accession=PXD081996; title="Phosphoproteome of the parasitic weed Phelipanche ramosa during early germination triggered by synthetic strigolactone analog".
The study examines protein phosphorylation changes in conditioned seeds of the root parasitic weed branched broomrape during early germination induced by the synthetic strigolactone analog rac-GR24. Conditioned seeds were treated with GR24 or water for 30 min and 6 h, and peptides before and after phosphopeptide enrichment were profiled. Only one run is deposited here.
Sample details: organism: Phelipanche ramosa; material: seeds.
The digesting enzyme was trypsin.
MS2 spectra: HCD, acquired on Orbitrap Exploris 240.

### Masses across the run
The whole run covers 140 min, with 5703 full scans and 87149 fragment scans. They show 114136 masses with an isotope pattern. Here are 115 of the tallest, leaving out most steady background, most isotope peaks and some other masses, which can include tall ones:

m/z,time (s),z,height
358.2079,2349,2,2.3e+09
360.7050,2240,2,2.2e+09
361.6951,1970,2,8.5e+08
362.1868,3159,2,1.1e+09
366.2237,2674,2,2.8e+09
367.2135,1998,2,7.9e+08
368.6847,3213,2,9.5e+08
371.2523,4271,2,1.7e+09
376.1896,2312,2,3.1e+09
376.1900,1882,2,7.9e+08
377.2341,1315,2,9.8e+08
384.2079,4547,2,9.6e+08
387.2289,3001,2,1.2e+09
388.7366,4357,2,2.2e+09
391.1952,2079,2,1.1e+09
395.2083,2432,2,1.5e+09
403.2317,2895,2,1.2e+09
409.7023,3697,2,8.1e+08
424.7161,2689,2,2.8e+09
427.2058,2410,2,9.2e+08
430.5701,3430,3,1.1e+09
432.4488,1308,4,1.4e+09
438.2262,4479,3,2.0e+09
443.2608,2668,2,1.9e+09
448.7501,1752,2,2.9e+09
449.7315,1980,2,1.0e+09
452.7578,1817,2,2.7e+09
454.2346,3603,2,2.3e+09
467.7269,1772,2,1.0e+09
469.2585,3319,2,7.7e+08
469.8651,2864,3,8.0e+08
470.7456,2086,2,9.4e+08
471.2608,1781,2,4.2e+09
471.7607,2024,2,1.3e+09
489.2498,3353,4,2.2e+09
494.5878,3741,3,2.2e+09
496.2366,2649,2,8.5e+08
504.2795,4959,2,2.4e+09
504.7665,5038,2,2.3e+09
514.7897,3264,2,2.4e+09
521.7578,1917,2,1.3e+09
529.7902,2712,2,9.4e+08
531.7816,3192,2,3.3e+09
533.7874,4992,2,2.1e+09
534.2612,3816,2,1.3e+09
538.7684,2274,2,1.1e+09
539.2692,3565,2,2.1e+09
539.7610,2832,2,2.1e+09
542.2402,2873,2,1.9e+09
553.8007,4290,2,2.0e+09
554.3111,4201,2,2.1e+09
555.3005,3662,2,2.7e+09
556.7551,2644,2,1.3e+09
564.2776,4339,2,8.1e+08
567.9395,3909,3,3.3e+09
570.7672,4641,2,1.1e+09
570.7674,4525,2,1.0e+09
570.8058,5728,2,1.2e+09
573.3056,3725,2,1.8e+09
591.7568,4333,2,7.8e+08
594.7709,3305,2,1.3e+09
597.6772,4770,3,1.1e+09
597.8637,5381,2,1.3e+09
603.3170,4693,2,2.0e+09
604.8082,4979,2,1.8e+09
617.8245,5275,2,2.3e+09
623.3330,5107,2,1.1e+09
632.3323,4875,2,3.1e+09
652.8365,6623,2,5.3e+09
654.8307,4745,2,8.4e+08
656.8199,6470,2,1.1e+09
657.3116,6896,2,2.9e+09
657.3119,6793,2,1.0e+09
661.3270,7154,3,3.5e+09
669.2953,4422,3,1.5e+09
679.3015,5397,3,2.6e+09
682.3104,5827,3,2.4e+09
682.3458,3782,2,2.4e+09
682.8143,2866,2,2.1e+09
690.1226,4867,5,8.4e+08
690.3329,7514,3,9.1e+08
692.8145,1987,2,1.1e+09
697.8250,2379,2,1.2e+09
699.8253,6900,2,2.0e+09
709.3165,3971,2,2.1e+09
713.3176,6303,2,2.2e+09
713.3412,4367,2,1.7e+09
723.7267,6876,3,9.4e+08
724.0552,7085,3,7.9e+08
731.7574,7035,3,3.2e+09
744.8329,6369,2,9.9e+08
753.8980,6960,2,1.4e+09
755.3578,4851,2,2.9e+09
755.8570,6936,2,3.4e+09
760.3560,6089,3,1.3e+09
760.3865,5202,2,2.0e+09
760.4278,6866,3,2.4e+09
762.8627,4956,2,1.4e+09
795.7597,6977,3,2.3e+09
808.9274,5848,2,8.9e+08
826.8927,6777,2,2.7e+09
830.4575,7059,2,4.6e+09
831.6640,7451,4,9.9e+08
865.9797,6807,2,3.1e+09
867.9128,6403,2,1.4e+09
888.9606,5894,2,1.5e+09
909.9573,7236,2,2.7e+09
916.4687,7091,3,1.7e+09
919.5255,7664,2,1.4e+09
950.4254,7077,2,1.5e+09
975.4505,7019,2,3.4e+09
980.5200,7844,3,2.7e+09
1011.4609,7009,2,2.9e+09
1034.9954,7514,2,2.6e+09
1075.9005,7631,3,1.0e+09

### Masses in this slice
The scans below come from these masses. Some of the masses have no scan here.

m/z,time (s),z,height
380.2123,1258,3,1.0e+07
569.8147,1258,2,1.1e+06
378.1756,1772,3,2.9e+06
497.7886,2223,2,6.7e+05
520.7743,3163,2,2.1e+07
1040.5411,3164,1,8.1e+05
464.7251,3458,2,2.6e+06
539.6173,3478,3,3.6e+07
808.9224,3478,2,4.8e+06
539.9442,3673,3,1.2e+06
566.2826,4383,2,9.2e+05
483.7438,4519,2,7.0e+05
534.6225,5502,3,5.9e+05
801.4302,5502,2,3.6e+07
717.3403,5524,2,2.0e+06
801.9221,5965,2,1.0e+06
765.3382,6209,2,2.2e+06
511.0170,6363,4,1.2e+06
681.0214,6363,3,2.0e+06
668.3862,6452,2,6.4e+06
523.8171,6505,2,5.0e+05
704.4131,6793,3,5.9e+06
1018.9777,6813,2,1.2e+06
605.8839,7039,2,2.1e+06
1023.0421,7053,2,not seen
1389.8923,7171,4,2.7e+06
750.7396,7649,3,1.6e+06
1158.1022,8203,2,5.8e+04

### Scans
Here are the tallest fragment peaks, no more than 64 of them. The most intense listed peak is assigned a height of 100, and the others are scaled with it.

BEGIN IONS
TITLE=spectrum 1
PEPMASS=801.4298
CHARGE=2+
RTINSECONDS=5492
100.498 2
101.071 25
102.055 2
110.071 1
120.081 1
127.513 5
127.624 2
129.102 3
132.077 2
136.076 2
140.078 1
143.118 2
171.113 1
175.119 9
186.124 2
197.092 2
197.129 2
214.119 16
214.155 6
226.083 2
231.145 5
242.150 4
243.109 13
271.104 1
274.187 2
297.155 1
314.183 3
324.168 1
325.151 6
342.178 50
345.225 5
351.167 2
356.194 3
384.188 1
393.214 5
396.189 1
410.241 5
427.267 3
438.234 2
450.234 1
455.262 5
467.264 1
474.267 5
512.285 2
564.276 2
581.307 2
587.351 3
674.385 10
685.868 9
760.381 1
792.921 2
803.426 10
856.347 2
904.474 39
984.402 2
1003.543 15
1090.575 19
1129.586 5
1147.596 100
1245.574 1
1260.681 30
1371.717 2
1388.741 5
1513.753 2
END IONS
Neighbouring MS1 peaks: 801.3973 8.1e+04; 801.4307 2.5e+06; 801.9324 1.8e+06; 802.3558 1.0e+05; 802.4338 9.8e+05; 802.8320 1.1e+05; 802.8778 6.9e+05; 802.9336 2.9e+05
Top candidate: VNQIGSVTESIEAVR
Match probability: 0.99
Fragment annotation: [(175.119, "y1"), (274.187, "y2"), (345.225, "y3"), (474.267, "y4"), (587.351, "y5"), (674.385, "y6"), (803.426, "y7"), (904.474, "y8"), (1003.543, "y9"), (1090.575, "y10"), (1147.596, "y11"), (1260.681, "y12"), (1388.741, "y13"), (214.119, "b2"), (342.178, "b3"), (455.262, "b4"), (512.285, "b5"), (393.214, "y7-H2O 2+"), (1129.586, "y11-H2O"), (1371.717, "y13-NH3"), (685.868, "y13-H2O 2+"), (197.092, "b2-NH3"), (324.168, "b3-H2O"), (325.151, "b3-NH3"), (438.234, "b4-NH3"), (581.307, "b6-H2O"), (186.124, "a2"), (314.183, "a3"), (427.267, "a4"), (792.921, "p-NH3 2+"), (143.118, "internal IG-CO"), (171.113, "internal IG"), (214.155, "internal QI-CO"), (242.150, "internal QI"), (243.109, "internal NQ"), (356.194, "internal NQI"), (101.071, "immonium Q"), (102.055, "immonium E")]

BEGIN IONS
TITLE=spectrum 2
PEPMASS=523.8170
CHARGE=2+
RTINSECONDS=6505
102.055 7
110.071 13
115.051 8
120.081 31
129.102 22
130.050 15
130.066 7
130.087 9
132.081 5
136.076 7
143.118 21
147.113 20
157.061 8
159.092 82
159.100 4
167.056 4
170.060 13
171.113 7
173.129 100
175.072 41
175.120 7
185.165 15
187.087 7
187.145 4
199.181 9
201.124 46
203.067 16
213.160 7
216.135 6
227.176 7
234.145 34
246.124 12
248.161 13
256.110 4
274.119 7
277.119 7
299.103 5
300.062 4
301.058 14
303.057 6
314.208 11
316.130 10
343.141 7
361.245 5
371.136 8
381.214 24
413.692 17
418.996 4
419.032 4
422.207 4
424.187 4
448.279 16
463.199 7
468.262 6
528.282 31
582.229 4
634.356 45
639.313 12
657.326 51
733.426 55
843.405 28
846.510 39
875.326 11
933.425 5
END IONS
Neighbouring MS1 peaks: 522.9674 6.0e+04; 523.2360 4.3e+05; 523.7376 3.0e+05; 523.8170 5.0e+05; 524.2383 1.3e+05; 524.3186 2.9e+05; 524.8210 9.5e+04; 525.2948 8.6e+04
Top candidate: SIIVWSLTK
Match probability: 0.99
Fragment annotation: [(147.113, "y1"), (248.161, "y2"), (361.245, "y3"), (448.279, "y4"), (634.356, "y5"), (733.426, "y6"), (846.510, "y7"), (201.124, "b2"), (314.208, "b3"), (129.102, "y1-H2O"), (130.087, "y1-NH3"), (173.129, "a2"), (185.165, "internal IV-CO"), (199.181, "internal II-CO"), (213.160, "internal IV"), (227.176, "internal II"), (246.124, "internal WS-CO"), (256.110, "internal WS-H2O"), (274.119, "internal WS"), (159.092, "immonium W")]

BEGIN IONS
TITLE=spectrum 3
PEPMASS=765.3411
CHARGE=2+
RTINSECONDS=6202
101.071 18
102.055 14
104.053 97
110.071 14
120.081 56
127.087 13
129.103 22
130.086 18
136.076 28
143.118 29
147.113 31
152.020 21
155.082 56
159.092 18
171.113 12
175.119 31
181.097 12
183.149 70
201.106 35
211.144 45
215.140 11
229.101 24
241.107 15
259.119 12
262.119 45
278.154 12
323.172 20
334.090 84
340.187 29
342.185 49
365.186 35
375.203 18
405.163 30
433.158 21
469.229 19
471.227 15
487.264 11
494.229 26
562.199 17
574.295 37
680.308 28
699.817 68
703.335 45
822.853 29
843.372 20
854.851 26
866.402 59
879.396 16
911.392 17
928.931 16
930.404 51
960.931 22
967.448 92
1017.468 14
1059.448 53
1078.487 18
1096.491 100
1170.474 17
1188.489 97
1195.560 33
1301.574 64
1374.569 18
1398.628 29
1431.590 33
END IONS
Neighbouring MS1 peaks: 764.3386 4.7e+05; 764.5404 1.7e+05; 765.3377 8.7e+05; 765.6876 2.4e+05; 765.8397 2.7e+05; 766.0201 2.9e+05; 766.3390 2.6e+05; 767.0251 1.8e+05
Top candidate: MPLEESYWESMK
Match probability: 0.99
Fragment annotation: [(147.113, "y1"), (278.154, "y2"), (365.186, "y3"), (494.229, "y4"), (680.308, "y5"), (843.372, "y6"), (930.404, "y7"), (1059.448, "y8"), (1188.489, "y9"), (1301.574, "y10"), (1398.628, "y11"), (699.817, "y11 2+"), (229.101, "b2"), (342.185, "b3"), (471.227, "b4"), (129.103, "y1-H2O"), (130.086, "y1-NH3"), (1170.474, "y9-H2O"), (201.106, "a2"), (340.187, "internal PLE"), (469.229, "internal PLEE"), (102.055, "immonium E"), (104.053, "immonium M"), (136.076, "immonium Y"), (159.092, "immonium W")]

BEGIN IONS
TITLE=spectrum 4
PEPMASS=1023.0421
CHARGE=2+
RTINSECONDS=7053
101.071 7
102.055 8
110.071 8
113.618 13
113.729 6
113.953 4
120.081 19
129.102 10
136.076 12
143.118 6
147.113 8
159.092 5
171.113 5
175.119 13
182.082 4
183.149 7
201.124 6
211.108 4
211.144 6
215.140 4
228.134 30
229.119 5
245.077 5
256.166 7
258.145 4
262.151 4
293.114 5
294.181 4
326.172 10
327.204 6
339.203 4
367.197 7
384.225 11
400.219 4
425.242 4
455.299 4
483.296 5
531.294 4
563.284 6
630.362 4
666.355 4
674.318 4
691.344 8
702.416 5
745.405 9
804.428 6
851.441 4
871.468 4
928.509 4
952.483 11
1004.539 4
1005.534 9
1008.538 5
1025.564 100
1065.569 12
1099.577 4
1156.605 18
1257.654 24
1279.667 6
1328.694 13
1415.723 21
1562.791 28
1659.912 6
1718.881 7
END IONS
Top candidate: VQVGVFSATMPPEALEITR
Match probability: 0.99
Fragment annotation: [(175.119, "y1"), (702.416, "y6"), (928.509, "y8"), (1025.564, "y9"), (1156.605, "y10"), (1257.654, "y11"), (1328.694, "y12"), (1415.723, "y13"), (1562.791, "y14"), (1718.881, "y16"), (228.134, "b2"), (327.204, "b3"), (384.225, "b4"), (483.296, "b5"), (630.362, "b6"), (1008.538, "y9-NH3"), (211.108, "b2-NH3"), (367.197, "b4-NH3"), (871.468, "b9-H2O"), (455.299, "a5"), (215.140, "internal IT"), (256.166, "internal VGV"), (101.071, "immonium Q"), (102.055, "immonium E"), (120.081, "immonium F")]

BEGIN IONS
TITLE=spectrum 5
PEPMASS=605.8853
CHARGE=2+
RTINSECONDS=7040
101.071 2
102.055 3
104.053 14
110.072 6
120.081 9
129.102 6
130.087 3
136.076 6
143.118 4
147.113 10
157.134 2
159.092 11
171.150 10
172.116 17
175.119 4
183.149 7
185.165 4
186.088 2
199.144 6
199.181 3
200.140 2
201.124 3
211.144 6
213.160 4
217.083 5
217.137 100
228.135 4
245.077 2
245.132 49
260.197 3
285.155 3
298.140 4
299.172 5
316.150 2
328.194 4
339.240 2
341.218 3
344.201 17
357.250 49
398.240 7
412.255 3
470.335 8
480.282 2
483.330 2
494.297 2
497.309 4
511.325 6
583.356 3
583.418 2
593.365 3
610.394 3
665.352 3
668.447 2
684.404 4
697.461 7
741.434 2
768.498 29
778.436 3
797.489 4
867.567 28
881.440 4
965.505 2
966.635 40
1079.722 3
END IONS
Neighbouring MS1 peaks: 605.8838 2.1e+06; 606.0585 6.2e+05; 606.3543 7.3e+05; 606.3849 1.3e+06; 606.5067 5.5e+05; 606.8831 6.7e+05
Top candidate: MIVVANLLPLK
Match probability: 0.99
Fragment annotation: [(147.113, "y1"), (260.197, "y2"), (357.250, "y3"), (470.335, "y4"), (583.418, "y5"), (697.461, "y6"), (768.498, "y7"), (867.567, "y8"), (966.635, "y9"), (1079.722, "y10"), (245.132, "b2"), (344.201, "b3"), (741.434, "b7"), (129.102, "y1-H2O"), (130.087, "y1-NH3"), (339.240, "y3-H2O"), (217.137, "a2"), (171.150, "internal VV-CO"), (183.149, "internal LP-CO"), (185.165, "internal IV-CO"), (186.088, "internal AN"), (199.144, "internal VV"), (200.140, "internal NL-CO"), (211.144, "internal LP"), (213.160, "internal IV"), (228.135, "internal NL"), (285.155, "internal VAN"), (299.172, "internal ANL"), (341.218, "internal NLL"), (398.240, "internal VANL"), (412.255, "internal ANLL"), (104.053, "immonium M")]

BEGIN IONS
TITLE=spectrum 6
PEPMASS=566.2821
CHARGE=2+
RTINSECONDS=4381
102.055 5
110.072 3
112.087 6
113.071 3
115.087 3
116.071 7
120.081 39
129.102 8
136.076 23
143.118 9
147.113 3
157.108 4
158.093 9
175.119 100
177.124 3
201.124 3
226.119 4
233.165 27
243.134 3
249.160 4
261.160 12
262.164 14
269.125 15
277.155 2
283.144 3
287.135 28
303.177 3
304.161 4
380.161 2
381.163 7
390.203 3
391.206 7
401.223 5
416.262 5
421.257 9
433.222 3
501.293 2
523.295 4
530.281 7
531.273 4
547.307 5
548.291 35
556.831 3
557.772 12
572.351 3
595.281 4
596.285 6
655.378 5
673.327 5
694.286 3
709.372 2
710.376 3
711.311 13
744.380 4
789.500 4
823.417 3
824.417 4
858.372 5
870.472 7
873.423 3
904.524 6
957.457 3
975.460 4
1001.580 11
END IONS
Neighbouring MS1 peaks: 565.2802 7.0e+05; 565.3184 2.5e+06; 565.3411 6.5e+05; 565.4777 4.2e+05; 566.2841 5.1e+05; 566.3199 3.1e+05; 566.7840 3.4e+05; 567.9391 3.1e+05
Top candidate: RFEYDFVR
Match probability: 0.99
Fragment annotation: [(175.119, "y1"), (421.257, "y3"), (975.460, "y7"), (433.222, "b3"), (596.285, "b4"), (711.311, "b5"), (957.457, "b7"), (157.108, "y1-H2O"), (158.093, "y1-NH3"), (694.286, "b5-NH3"), (557.772, "p-NH3 2+"), (102.055, "immonium E"), (112.087, "immonium R-NH3"), (120.081, "immonium F"), (136.076, "immonium Y")]

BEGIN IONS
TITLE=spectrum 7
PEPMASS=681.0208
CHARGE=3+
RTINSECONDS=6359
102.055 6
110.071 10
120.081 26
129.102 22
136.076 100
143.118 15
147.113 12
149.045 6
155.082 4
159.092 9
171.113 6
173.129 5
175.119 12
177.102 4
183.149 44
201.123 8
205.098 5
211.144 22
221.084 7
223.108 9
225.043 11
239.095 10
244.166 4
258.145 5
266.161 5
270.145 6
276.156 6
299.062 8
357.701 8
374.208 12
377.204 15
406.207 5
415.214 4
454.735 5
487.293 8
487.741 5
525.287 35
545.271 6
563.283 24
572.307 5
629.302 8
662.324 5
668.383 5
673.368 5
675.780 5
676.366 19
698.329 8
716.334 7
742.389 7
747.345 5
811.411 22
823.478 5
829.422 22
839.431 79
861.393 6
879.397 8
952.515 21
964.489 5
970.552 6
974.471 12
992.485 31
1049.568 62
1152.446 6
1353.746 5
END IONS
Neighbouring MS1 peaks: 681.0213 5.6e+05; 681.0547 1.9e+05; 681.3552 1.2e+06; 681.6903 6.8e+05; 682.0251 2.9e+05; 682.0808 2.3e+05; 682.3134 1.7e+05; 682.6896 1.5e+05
Top candidate: KHSEFISYPIYLWTEK
Match probability: 0.99
Fragment annotation: [(147.113, "y1"), (276.156, "y2"), (377.204, "y3"), (563.283, "y4"), (676.366, "y5"), (839.431, "y6"), (952.515, "y7"), (1049.568, "y8"), (525.287, "y8 2+"), (266.161, "b2"), (177.102, "b3 2+"), (629.302, "b5"), (742.389, "b6"), (829.422, "b7"), (415.214, "b7 2+"), (992.485, "b8"), (545.271, "b9 2+"), (129.102, "y1-H2O"), (258.145, "y2-H2O"), (811.411, "b7-H2O"), (406.207, "b7-H2O 2+"), (974.471, "b8-H2O"), (487.741, "b8-H2O 2+"), (964.489, "a8"), (173.129, "internal IS-CO"), (183.149, "internal PI-CO"), (201.123, "internal IS"), (211.144, "internal PI"), (374.208, "internal YPI"), (487.293, "internal PIYL"), (673.368, "internal PIYLW"), (102.055, "immonium E"), (110.071, "immonium H"), (120.081, "immonium F"), (136.076, "immonium Y"), (159.092, "immonium W")]

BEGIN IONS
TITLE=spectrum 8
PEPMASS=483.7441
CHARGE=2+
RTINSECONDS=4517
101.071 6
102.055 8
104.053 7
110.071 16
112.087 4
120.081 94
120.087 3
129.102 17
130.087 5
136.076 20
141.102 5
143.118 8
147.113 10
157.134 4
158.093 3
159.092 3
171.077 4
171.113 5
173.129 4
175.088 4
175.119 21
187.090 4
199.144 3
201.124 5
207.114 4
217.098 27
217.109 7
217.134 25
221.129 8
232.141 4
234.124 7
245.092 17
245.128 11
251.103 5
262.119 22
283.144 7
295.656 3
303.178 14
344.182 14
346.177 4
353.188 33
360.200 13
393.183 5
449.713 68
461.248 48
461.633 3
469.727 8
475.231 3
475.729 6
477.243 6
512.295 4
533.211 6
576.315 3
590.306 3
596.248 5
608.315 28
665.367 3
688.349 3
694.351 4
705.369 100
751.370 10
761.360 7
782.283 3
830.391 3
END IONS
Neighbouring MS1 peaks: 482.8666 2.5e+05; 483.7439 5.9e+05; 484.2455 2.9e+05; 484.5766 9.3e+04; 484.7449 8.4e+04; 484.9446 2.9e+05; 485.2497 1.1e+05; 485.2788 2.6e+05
Top candidate: FNPFTGGAR
Match probability: 0.99
Fragment annotation: [(175.119, "y1"), (303.178, "y3"), (360.200, "y4"), (461.248, "y5"), (608.315, "y6"), (705.369, "y7"), (353.188, "y7 2+"), (262.119, "b2"), (158.093, "y1-NH3"), (590.306, "y6-H2O"), (295.656, "y6-H2O 2+"), (688.349, "y7-NH3"), (344.182, "y7-H2O 2+"), (245.092, "b2-NH3"), (234.124, "a2"), (475.231, "p-NH3 2+"), (217.134, "internal PF-CO"), (245.128, "internal PF"), (346.177, "internal PFT"), (112.087, "immonium R-NH3"), (120.081, "immonium F")]

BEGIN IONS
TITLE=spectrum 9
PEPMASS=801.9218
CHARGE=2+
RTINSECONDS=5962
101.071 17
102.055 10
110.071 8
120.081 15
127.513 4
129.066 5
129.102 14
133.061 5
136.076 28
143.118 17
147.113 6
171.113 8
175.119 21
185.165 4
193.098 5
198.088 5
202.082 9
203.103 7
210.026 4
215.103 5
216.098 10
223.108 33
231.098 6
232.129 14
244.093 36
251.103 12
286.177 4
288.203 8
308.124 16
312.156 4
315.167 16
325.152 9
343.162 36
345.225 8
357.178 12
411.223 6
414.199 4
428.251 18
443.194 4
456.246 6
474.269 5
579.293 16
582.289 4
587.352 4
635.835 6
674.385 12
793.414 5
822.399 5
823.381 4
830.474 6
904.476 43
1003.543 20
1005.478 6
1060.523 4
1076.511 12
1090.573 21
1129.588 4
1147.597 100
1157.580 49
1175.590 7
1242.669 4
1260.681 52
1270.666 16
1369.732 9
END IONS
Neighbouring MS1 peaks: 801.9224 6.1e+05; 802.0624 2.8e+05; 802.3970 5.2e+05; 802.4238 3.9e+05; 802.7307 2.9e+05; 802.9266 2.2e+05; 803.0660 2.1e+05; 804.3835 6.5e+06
Compared with scan 1, the neutral mass is about 0.98 Da heavier. Recurring here: scan 1's y4, y5, y6, y8, y9, y10, y11 and y12. Shifted by that mass: scan 1's b2 to 215.103, b3 to 343.162, b4 to 456.246.
Top candidate: VN(+0.98)QIGSVTESIEAVR
Match probability: 0.98
Fragment annotation: [(175.119, "y1"), (345.225, "y3"), (474.269, "y4"), (587.352, "y5"), (674.385, "y6"), (904.476, "y8"), (1003.543, "y9"), (1090.573, "y10"), (1147.597, "y11"), (1260.681, "y12"), (215.103, "b2"), (343.162, "b3"), (456.246, "b4"), (1242.669, "y12-H2O"), (325.152, "b3-H2O"), (582.289, "b6-H2O"), (315.167, "a3"), (428.251, "a4"), (793.414, "p-NH3 2+"), (143.118, "internal IG-CO"), (171.113, "internal IG"), (203.103, "internal TE-CO"), (216.098, "internal N(+0.98)Q-CO"), (231.098, "internal TE"), (244.093, "internal N(+0.98)Q"), (357.178, "internal N(+0.98)QI"), (414.199, "internal N(+0.98)QIG"), (101.071, "immonium Q"), (102.055, "immonium E")]

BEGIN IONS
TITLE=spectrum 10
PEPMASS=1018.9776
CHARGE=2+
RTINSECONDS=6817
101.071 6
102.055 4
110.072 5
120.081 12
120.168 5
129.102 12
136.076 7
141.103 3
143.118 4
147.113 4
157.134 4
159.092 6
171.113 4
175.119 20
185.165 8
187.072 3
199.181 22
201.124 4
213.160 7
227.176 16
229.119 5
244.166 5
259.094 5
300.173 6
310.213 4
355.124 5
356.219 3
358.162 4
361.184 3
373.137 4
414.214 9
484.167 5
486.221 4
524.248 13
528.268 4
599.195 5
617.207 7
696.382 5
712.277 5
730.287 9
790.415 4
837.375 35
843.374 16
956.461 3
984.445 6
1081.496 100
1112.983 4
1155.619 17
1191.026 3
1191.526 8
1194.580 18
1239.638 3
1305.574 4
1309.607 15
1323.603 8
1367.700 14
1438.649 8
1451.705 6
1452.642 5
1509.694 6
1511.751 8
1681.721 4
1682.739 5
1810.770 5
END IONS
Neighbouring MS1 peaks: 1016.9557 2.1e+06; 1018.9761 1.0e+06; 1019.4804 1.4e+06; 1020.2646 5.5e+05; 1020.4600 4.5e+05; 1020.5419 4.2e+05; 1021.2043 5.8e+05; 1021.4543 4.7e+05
Top candidate: IVE(+14.02)GDAEDLPFPTDYADR
Match probability: 0.55
Alternative assignments: anything else 0.45
Fragment annotation: [(175.119, "y1"), (361.184, "y3"), (524.248, "y4"), (837.375, "y7"), (984.445, "y8"), (1081.496, "y9"), (1194.580, "y10"), (1309.607, "y11"), (1438.649, "y12"), (1509.694, "y13"), (213.160, "b2"), (356.219, "b3"), (528.268, "b5"), (843.374, "b8"), (956.461, "b9"), (185.165, "a2"), (187.072, "internal DA"), (201.124, "internal DL-CO"), (229.119, "internal DL"), (358.162, "internal EDL"), (373.137, "internal GDAE"), (102.055, "immonium E"), (120.081, "immonium F"), (136.076, "immonium Y")]

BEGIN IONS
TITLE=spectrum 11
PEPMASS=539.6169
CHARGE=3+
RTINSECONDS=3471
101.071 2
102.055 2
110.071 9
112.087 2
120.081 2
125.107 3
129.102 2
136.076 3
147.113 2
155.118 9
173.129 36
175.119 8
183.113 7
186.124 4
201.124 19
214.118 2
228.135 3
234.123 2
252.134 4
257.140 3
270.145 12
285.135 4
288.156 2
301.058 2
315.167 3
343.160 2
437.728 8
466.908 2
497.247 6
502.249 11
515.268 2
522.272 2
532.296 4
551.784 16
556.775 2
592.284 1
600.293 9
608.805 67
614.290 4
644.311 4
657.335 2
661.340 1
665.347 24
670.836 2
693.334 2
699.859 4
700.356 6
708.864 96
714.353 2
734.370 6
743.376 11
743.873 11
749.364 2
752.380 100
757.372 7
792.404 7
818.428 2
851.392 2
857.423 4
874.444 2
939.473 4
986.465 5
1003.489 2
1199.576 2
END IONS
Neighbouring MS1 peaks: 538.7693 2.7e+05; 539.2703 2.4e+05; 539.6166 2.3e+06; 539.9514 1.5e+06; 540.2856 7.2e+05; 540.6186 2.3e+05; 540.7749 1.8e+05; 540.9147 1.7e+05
Top candidate: LSSINVENVESNRR
Match probability: 0.99
Fragment annotation: [(175.119, "y1"), (532.296, "y4"), (661.340, "y5"), (874.444, "y7"), (437.728, "y7 2+"), (1003.489, "y8"), (502.249, "y8 2+"), (551.784, "y9 2+"), (608.805, "y10 2+"), (665.347, "y11 2+"), (708.864, "y12 2+"), (752.380, "y13 2+"), (201.124, "b2"), (288.156, "b3"), (515.268, "y4-NH3"), (644.311, "y5-NH3"), (743.376, "y6-NH3"), (986.465, "y8-NH3"), (1199.576, "y10-NH3"), (600.293, "y10-NH3 2+"), (699.859, "y12-H2O 2+"), (700.356, "y12-NH3 2+"), (743.873, "y13-NH3 2+"), (183.113, "b2-H2O"), (270.145, "b3-H2O"), (939.473, "b9-NH3"), (173.129, "a2"), (186.124, "internal NV-CO"), (214.118, "internal NV"), (228.135, "internal IN"), (315.167, "internal SIN"), (343.160, "internal NVE"), (102.055, "immonium E"), (112.087, "immonium R-NH3")]

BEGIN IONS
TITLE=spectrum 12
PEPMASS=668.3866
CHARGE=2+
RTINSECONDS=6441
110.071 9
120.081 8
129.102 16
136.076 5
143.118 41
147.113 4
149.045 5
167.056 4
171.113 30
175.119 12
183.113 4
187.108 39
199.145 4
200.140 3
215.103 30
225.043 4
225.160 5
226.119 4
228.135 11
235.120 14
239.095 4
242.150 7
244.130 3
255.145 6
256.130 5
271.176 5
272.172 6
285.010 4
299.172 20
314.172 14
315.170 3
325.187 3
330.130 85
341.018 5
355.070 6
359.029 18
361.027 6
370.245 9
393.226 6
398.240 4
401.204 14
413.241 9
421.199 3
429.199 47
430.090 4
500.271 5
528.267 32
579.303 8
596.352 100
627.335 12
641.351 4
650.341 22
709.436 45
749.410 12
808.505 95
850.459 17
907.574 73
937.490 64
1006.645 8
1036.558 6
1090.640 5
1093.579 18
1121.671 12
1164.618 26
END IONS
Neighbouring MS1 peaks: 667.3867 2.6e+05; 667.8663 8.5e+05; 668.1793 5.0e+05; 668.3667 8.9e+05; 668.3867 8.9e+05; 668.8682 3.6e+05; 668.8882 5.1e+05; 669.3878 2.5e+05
Top candidate: DVN(+0.98)VVVIPAGVPR
Match probability: 0.99
Fragment annotation: [(175.119, "y1"), (272.172, "y2"), (596.352, "y6"), (709.436, "y7"), (808.505, "y8"), (907.574, "y9"), (1006.645, "y10"), (1121.671, "y11"), (215.103, "b2"), (330.130, "b3"), (429.199, "b4"), (528.267, "b5"), (627.335, "b6"), (255.145, "y2-NH3"), (187.108, "a2"), (401.204, "a4"), (500.271, "a5"), (199.145, "internal VV"), (226.119, "internal PAG"), (228.135, "internal AGV"), (314.172, "internal VN(+0.98)V"), (325.187, "internal PAGV"), (413.241, "internal VN(+0.98)VV")]

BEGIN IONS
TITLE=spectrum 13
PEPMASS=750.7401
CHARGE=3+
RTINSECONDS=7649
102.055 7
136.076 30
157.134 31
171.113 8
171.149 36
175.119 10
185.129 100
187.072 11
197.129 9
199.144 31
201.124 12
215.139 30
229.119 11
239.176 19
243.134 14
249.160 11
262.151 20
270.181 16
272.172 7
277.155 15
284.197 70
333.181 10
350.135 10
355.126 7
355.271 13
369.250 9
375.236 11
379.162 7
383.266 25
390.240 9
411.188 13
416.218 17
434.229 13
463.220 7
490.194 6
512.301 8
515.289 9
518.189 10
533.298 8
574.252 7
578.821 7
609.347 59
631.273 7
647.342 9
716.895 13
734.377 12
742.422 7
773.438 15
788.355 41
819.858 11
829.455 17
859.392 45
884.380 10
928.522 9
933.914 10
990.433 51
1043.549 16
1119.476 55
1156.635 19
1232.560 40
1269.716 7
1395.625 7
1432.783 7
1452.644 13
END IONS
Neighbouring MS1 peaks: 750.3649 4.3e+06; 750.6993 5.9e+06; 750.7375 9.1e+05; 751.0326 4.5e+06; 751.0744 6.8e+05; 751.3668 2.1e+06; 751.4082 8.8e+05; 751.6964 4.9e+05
Top candidate: ELADYIIYIIDVSGGDKIPR
Match probability: 0.99
Fragment annotation: [(175.119, "y1"), (272.172, "y2"), (742.422, "y7"), (829.455, "y8"), (928.522, "y9"), (1043.549, "y10"), (1156.635, "y11"), (578.821, "y11 2+"), (1269.716, "y12"), (1432.783, "y13"), (716.895, "y13 2+"), (773.438, "y14 2+"), (243.134, "b2"), (411.188, "b4-H2O"), (574.252, "b5-H2O"), (102.055, "a1"), (215.139, "a2"), (136.076, "immonium Y")]

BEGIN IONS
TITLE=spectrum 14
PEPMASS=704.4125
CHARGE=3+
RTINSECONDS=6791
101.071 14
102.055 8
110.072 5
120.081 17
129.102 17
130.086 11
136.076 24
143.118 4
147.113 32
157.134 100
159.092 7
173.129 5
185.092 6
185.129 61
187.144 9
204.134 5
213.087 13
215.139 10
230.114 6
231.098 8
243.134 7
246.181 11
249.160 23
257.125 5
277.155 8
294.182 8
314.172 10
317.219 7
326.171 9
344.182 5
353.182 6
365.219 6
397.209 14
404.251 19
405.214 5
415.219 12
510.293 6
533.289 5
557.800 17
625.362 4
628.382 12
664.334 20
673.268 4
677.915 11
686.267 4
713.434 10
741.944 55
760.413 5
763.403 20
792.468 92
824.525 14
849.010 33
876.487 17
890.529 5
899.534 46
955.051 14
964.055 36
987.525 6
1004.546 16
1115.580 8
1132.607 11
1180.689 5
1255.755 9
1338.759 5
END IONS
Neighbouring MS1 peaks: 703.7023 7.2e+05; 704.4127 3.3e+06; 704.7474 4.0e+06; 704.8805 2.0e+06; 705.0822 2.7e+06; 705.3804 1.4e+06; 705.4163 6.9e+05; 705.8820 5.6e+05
Top candidate: no reliable match

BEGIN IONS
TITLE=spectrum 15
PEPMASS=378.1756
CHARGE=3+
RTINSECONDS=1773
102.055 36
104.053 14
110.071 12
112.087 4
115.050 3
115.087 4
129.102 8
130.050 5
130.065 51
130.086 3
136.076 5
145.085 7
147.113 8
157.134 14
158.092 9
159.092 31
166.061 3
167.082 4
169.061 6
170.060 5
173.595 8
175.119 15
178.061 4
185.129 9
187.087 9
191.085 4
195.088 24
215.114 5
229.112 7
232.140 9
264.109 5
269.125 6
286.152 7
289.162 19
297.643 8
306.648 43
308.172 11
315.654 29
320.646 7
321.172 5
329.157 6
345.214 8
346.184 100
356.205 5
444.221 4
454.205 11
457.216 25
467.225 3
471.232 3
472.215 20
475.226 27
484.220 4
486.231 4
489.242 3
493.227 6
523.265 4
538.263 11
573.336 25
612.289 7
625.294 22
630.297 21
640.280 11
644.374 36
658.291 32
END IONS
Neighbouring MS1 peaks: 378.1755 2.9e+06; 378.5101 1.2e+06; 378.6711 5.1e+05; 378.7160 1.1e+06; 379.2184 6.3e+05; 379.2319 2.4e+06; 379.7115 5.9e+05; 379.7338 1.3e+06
Top candidate: unknown

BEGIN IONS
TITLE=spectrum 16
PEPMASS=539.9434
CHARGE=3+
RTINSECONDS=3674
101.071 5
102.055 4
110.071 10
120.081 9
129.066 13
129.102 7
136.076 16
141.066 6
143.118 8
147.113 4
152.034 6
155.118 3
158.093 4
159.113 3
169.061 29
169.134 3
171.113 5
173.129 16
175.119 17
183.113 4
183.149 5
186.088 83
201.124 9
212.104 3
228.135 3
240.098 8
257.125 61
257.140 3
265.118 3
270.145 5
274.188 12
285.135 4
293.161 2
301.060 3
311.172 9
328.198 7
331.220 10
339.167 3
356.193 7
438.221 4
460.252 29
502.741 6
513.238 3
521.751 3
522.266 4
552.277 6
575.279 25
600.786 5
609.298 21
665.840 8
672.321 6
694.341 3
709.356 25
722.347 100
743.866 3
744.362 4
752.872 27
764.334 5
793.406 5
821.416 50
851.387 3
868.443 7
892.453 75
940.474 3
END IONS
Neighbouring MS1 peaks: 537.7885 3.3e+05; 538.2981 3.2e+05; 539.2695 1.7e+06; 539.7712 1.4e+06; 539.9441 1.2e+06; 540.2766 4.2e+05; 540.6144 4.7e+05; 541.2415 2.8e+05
Against scan 11, this peptide measures about 0.98 Da heavier. The peaks in common include that scan's b2 and y1. Shifted by that mass, divided by the ion's charge: scan 11's y7 2+ to 438.221, y8 2+ to 502.741, y9 2+ to 552.277, y10 2+ to 609.298, y11 2+ to 665.840.
Top candidate: LSSINVENVESN(+0.98)RR
Match probability: 0.90
Alternative assignments: LSSINVEN(+0.98)VESNRR 0.05
The peaks do not settle the modification site.
Fragment annotation, assuming the first: [(175.119, "y1"), (331.220, "y2"), (438.221, "y7 2+"), (502.741, "y8 2+"), (552.277, "y9 2+"), (609.298, "y10 2+"), (665.840, "y11 2+"), (709.356, "y12 2+"), (752.872, "y13 2+"), (201.124, "b2"), (158.093, "y1-NH3"), (744.362, "y6-NH3"), (600.786, "y10-NH3 2+"), (743.866, "y13-H2O 2+"), (183.113, "b2-H2O"), (270.145, "b3-H2O"), (173.129, "a2"), (102.055, "immonium E")]

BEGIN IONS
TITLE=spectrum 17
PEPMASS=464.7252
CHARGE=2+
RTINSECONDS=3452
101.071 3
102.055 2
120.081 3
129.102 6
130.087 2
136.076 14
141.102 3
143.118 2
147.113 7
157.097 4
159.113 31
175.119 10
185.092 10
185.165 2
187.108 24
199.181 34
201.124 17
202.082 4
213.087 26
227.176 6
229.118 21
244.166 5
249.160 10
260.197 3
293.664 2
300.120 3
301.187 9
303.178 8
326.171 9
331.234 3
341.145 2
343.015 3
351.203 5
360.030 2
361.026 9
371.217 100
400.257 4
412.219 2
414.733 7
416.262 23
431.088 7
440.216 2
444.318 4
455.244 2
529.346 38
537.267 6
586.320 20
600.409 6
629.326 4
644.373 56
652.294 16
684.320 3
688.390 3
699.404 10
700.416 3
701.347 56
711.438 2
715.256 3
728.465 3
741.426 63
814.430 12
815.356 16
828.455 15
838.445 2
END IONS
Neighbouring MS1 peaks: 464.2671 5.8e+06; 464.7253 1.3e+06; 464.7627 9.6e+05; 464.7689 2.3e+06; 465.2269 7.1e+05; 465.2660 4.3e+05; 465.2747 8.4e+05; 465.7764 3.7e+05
Top candidate: IYDGEGFK
Match probability: 0.90
Fragment annotation: [(147.113, "y1"), (351.203, "y3"), (537.267, "y5"), (652.294, "y6"), (815.356, "y7"), (129.102, "y1-H2O"), (130.087, "y1-NH3"), (249.160, "a2"), (102.055, "immonium E"), (120.081, "immonium F"), (136.076, "immonium Y")]

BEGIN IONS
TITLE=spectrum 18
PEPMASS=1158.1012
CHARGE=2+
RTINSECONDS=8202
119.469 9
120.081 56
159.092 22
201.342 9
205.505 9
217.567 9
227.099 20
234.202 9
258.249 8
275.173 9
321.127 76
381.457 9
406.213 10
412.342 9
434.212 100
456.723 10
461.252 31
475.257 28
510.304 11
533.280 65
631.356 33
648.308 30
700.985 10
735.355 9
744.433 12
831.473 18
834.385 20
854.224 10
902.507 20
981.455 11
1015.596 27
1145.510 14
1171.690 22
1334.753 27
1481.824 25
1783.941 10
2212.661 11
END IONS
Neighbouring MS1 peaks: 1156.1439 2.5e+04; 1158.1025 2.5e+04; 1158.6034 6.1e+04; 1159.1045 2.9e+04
Top candidate: (+42.01)-MFLVDWFYGVLASLGLWQK
Match probability: 0.99
Fragment annotation: [(275.173, "y2"), (461.252, "y3"), (631.356, "y5"), (744.433, "y6"), (831.473, "y7"), (902.507, "y8"), (1015.596, "y9"), (1171.690, "y11"), (1334.753, "y12"), (1481.824, "y13"), (321.127, "b2"), (434.212, "b3"), (533.280, "b4"), (648.308, "b5"), (834.385, "b6"), (981.455, "b7"), (406.213, "a3"), (475.257, "internal FLVD"), (120.081, "immonium F"), (159.092, "immonium W")]

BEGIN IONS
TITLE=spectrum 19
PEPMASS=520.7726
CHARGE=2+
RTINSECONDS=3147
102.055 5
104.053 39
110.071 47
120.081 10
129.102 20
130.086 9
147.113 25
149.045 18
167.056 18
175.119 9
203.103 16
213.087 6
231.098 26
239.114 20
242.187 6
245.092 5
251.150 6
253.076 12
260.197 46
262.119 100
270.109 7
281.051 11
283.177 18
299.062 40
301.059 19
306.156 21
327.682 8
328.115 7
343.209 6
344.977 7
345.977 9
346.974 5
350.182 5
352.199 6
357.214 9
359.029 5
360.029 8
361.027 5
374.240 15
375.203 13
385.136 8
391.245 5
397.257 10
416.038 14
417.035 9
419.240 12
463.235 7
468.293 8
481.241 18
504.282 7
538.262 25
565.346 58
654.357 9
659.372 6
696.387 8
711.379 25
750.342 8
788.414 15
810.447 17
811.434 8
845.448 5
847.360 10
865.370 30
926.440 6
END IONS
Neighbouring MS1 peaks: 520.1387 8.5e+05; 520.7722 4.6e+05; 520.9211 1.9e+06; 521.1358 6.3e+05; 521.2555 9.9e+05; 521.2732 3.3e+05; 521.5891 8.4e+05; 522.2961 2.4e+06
Top candidate: TEVGPVDAPR
Match probability: 0.90
Fragment annotation: [(175.119, "y1"), (343.209, "y3"), (654.357, "y6"), (327.682, "y6 2+"), (711.379, "y7"), (810.447, "y8"), (231.098, "b2"), (213.087, "b2-H2O"), (203.103, "a2"), (102.055, "immonium E")]
Likely interfering peptide: HTLEGPDDMPAHIK/3 at m/z 520.92, with y1 147.113, b2 239.114, y2 260.197, b3 352.199, y3 397.257, y4 468.293, b4 481.241, b5 538.262, y5 565.346, y6 696.387, b7 750.342, b8 865.370, y8 926.440

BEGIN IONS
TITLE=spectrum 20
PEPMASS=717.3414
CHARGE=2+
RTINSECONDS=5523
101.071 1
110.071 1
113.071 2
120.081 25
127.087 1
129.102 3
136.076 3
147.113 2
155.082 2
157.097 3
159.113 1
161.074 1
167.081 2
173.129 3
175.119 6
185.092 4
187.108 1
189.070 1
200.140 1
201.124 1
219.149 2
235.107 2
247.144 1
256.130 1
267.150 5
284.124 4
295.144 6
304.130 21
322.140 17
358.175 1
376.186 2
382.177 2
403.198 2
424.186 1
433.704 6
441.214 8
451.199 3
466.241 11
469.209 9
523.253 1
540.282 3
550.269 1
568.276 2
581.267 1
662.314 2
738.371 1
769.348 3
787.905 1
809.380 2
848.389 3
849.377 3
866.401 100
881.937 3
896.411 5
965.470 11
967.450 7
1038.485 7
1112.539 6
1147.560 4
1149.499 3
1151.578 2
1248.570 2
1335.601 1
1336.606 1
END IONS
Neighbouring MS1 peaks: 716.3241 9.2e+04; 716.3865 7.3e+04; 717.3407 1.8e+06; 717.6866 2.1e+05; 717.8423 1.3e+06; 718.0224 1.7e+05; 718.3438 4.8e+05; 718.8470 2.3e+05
Top candidate: SSFFVPSTDGYAR
Match probability: 0.99
Fragment annotation: [(175.119, "y1"), (466.241, "y4"), (581.267, "y5"), (769.348, "y7"), (866.401, "y8"), (433.704, "y8 2+"), (965.470, "y9"), (1112.539, "y10"), (322.140, "b3"), (469.209, "b4"), (568.276, "b5"), (848.389, "y8-H2O"), (849.377, "y8-NH3"), (304.130, "b3-H2O"), (451.199, "b4-H2O"), (550.269, "b5-H2O"), (441.214, "a4"), (540.282, "a5"), (157.097, "internal PS-CO"), (167.081, "internal PS-H2O"), (185.092, "internal PS"), (219.149, "internal FV-CO"), (235.107, "internal SF"), (247.144, "internal FV"), (267.150, "internal FF-CO"), (295.144, "internal FF"), (382.177, "internal SFF"), (120.081, "immonium F"), (136.076, "immonium Y")]

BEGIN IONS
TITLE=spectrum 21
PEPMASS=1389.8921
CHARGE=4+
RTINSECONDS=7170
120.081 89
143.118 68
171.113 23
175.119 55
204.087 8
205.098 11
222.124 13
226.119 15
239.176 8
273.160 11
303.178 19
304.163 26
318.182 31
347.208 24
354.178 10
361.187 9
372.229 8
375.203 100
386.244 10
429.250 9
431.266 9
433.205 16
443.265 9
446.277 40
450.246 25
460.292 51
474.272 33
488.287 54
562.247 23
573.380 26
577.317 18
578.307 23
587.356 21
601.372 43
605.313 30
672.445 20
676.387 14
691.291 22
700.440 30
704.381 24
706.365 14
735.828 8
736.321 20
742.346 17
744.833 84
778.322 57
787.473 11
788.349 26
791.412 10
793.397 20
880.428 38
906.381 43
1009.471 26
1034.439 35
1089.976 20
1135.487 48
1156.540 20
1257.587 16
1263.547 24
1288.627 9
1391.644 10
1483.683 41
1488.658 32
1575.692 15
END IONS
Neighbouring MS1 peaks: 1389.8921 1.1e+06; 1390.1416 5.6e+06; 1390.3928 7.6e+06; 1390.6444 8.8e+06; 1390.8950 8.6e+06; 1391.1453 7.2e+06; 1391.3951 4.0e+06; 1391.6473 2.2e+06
Top candidate: not identified

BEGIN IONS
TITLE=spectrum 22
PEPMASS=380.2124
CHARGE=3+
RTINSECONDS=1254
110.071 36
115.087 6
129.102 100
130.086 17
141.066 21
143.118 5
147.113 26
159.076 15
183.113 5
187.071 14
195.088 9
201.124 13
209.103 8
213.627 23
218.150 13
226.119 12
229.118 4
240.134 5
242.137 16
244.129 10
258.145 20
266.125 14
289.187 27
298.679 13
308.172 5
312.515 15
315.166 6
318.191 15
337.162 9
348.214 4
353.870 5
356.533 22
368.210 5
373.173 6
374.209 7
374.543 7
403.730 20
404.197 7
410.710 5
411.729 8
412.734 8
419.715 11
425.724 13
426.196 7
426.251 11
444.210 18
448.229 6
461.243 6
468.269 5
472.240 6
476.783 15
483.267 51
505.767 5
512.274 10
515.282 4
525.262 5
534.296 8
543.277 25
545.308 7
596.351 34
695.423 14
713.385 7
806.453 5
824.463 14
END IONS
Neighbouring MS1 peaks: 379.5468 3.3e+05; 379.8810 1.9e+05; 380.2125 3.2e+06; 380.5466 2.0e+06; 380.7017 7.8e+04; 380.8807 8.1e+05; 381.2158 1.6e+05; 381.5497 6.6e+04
Top candidate: ADKEVLGHAAK
Match probability: 0.99
Fragment annotation: [(147.113, "y1"), (218.150, "y2"), (289.187, "y3"), (426.251, "y4"), (213.627, "y4 2+"), (483.267, "y5"), (242.137, "y5 2+"), (596.351, "y6"), (298.679, "y6 2+"), (695.423, "y7"), (348.214, "y7 2+"), (824.463, "y8"), (412.734, "y8 2+"), (476.783, "y9 2+"), (318.191, "y9 3+"), (534.296, "y10 2+"), (356.533, "y10 3+"), (187.071, "b2"), (315.166, "b3"), (444.210, "b4"), (543.277, "b5"), (713.385, "b7"), (425.724, "b8 2+"), (461.243, "b9 2+"), (129.102, "y1-H2O"), (130.086, "y1-NH3"), (201.124, "y2-NH3"), (806.453, "y8-H2O"), (403.730, "y8-H2O 2+"), (468.269, "y9-NH3 2+"), (426.196, "b4-H2O"), (525.262, "b5-H2O"), (159.076, "a2"), (515.282, "a5"), (374.209, "p-H2O 3+"), (195.088, "internal GH"), (209.103, "internal HA"), (229.118, "internal EV"), (240.134, "internal KE-H2O"), (244.129, "internal DK"), (258.145, "internal KE"), (266.125, "internal GHA"), (308.172, "internal LGH"), (337.162, "internal GHAA"), (373.173, "internal DKE"), (472.240, "internal DKEV"), (110.071, "immonium H"), (374.543, "p-H2O 3+ M+1")]

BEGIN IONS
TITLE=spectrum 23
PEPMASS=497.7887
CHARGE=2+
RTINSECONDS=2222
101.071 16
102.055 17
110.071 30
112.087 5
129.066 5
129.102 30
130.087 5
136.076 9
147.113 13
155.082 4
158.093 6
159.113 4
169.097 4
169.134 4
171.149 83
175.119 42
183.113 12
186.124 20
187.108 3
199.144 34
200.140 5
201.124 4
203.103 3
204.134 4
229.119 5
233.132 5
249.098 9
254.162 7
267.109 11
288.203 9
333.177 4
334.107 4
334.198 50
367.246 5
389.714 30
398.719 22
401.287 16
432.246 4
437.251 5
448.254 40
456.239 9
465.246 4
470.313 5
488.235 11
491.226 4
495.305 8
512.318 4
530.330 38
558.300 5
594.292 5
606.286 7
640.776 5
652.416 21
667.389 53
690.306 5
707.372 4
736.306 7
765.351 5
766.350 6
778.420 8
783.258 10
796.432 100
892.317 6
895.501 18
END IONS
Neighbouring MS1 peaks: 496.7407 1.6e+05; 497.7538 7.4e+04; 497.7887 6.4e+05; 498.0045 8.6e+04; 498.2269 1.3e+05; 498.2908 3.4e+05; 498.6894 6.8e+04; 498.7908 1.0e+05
Top candidate: VVEHEIIR
Match probability: 0.99
Fragment annotation: [(175.119, "y1"), (288.203, "y2"), (401.287, "y3"), (530.330, "y4"), (667.389, "y5"), (334.198, "y5 2+"), (796.432, "y6"), (398.719, "y6 2+"), (895.501, "y7"), (448.254, "y7 2+"), (199.144, "b2"), (465.246, "b4"), (594.292, "b5"), (707.372, "b6"), (158.093, "y1-NH3"), (512.318, "y4-H2O"), (778.420, "y6-H2O"), (389.714, "y6-H2O 2+"), (171.149, "a2"), (437.251, "a4"), (201.124, "internal VE-CO"), (229.119, "internal VE"), (249.098, "internal EH-H2O"), (267.109, "internal EH"), (102.055, "immonium E"), (110.071, "immonium H"), (112.087, "immonium R-NH3")]

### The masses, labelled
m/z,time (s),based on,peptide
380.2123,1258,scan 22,ADKEVLGHAAK
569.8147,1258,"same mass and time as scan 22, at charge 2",ADKEVLGHAAK
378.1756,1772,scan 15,unlabelled
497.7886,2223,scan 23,VVEHEIIR
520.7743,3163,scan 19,TEVGPVDAPR
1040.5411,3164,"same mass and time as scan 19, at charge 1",TEVGPVDAPR
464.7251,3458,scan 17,IYDGEGFK
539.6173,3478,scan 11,LSSINVENVESNRR
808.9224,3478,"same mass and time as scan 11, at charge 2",LSSINVENVESNRR
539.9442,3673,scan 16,LSSINVENVESN(+0.98)RR (site uncertain)
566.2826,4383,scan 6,RFEYDFVR
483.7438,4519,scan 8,FNPFTGGAR
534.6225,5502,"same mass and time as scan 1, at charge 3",VNQIGSVTESIEAVR
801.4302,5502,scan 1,VNQIGSVTESIEAVR
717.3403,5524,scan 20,SSFFVPSTDGYAR
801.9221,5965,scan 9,VN(+0.98)QIGSVTESIEAVR
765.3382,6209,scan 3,MPLEESYWESMK
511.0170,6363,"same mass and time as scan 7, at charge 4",KHSEFISYPIYLWTEK
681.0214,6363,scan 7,KHSEFISYPIYLWTEK
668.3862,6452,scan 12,DVN(+0.98)VVVIPAGVPR
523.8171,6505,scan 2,SIIVWSLTK
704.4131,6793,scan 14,unlabelled
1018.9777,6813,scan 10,IVE(+14.02)GDAEDLPFPTDYADR (uncertain)
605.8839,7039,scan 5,MIVVANLLPLK
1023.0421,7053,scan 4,VQVGVFSATMPPEALEITR
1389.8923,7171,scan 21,unlabelled
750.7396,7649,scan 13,ELADYIIYIIDVSGGDKIPR
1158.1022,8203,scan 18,(+42.01)-MFLVDWFYGVLASLGLWQK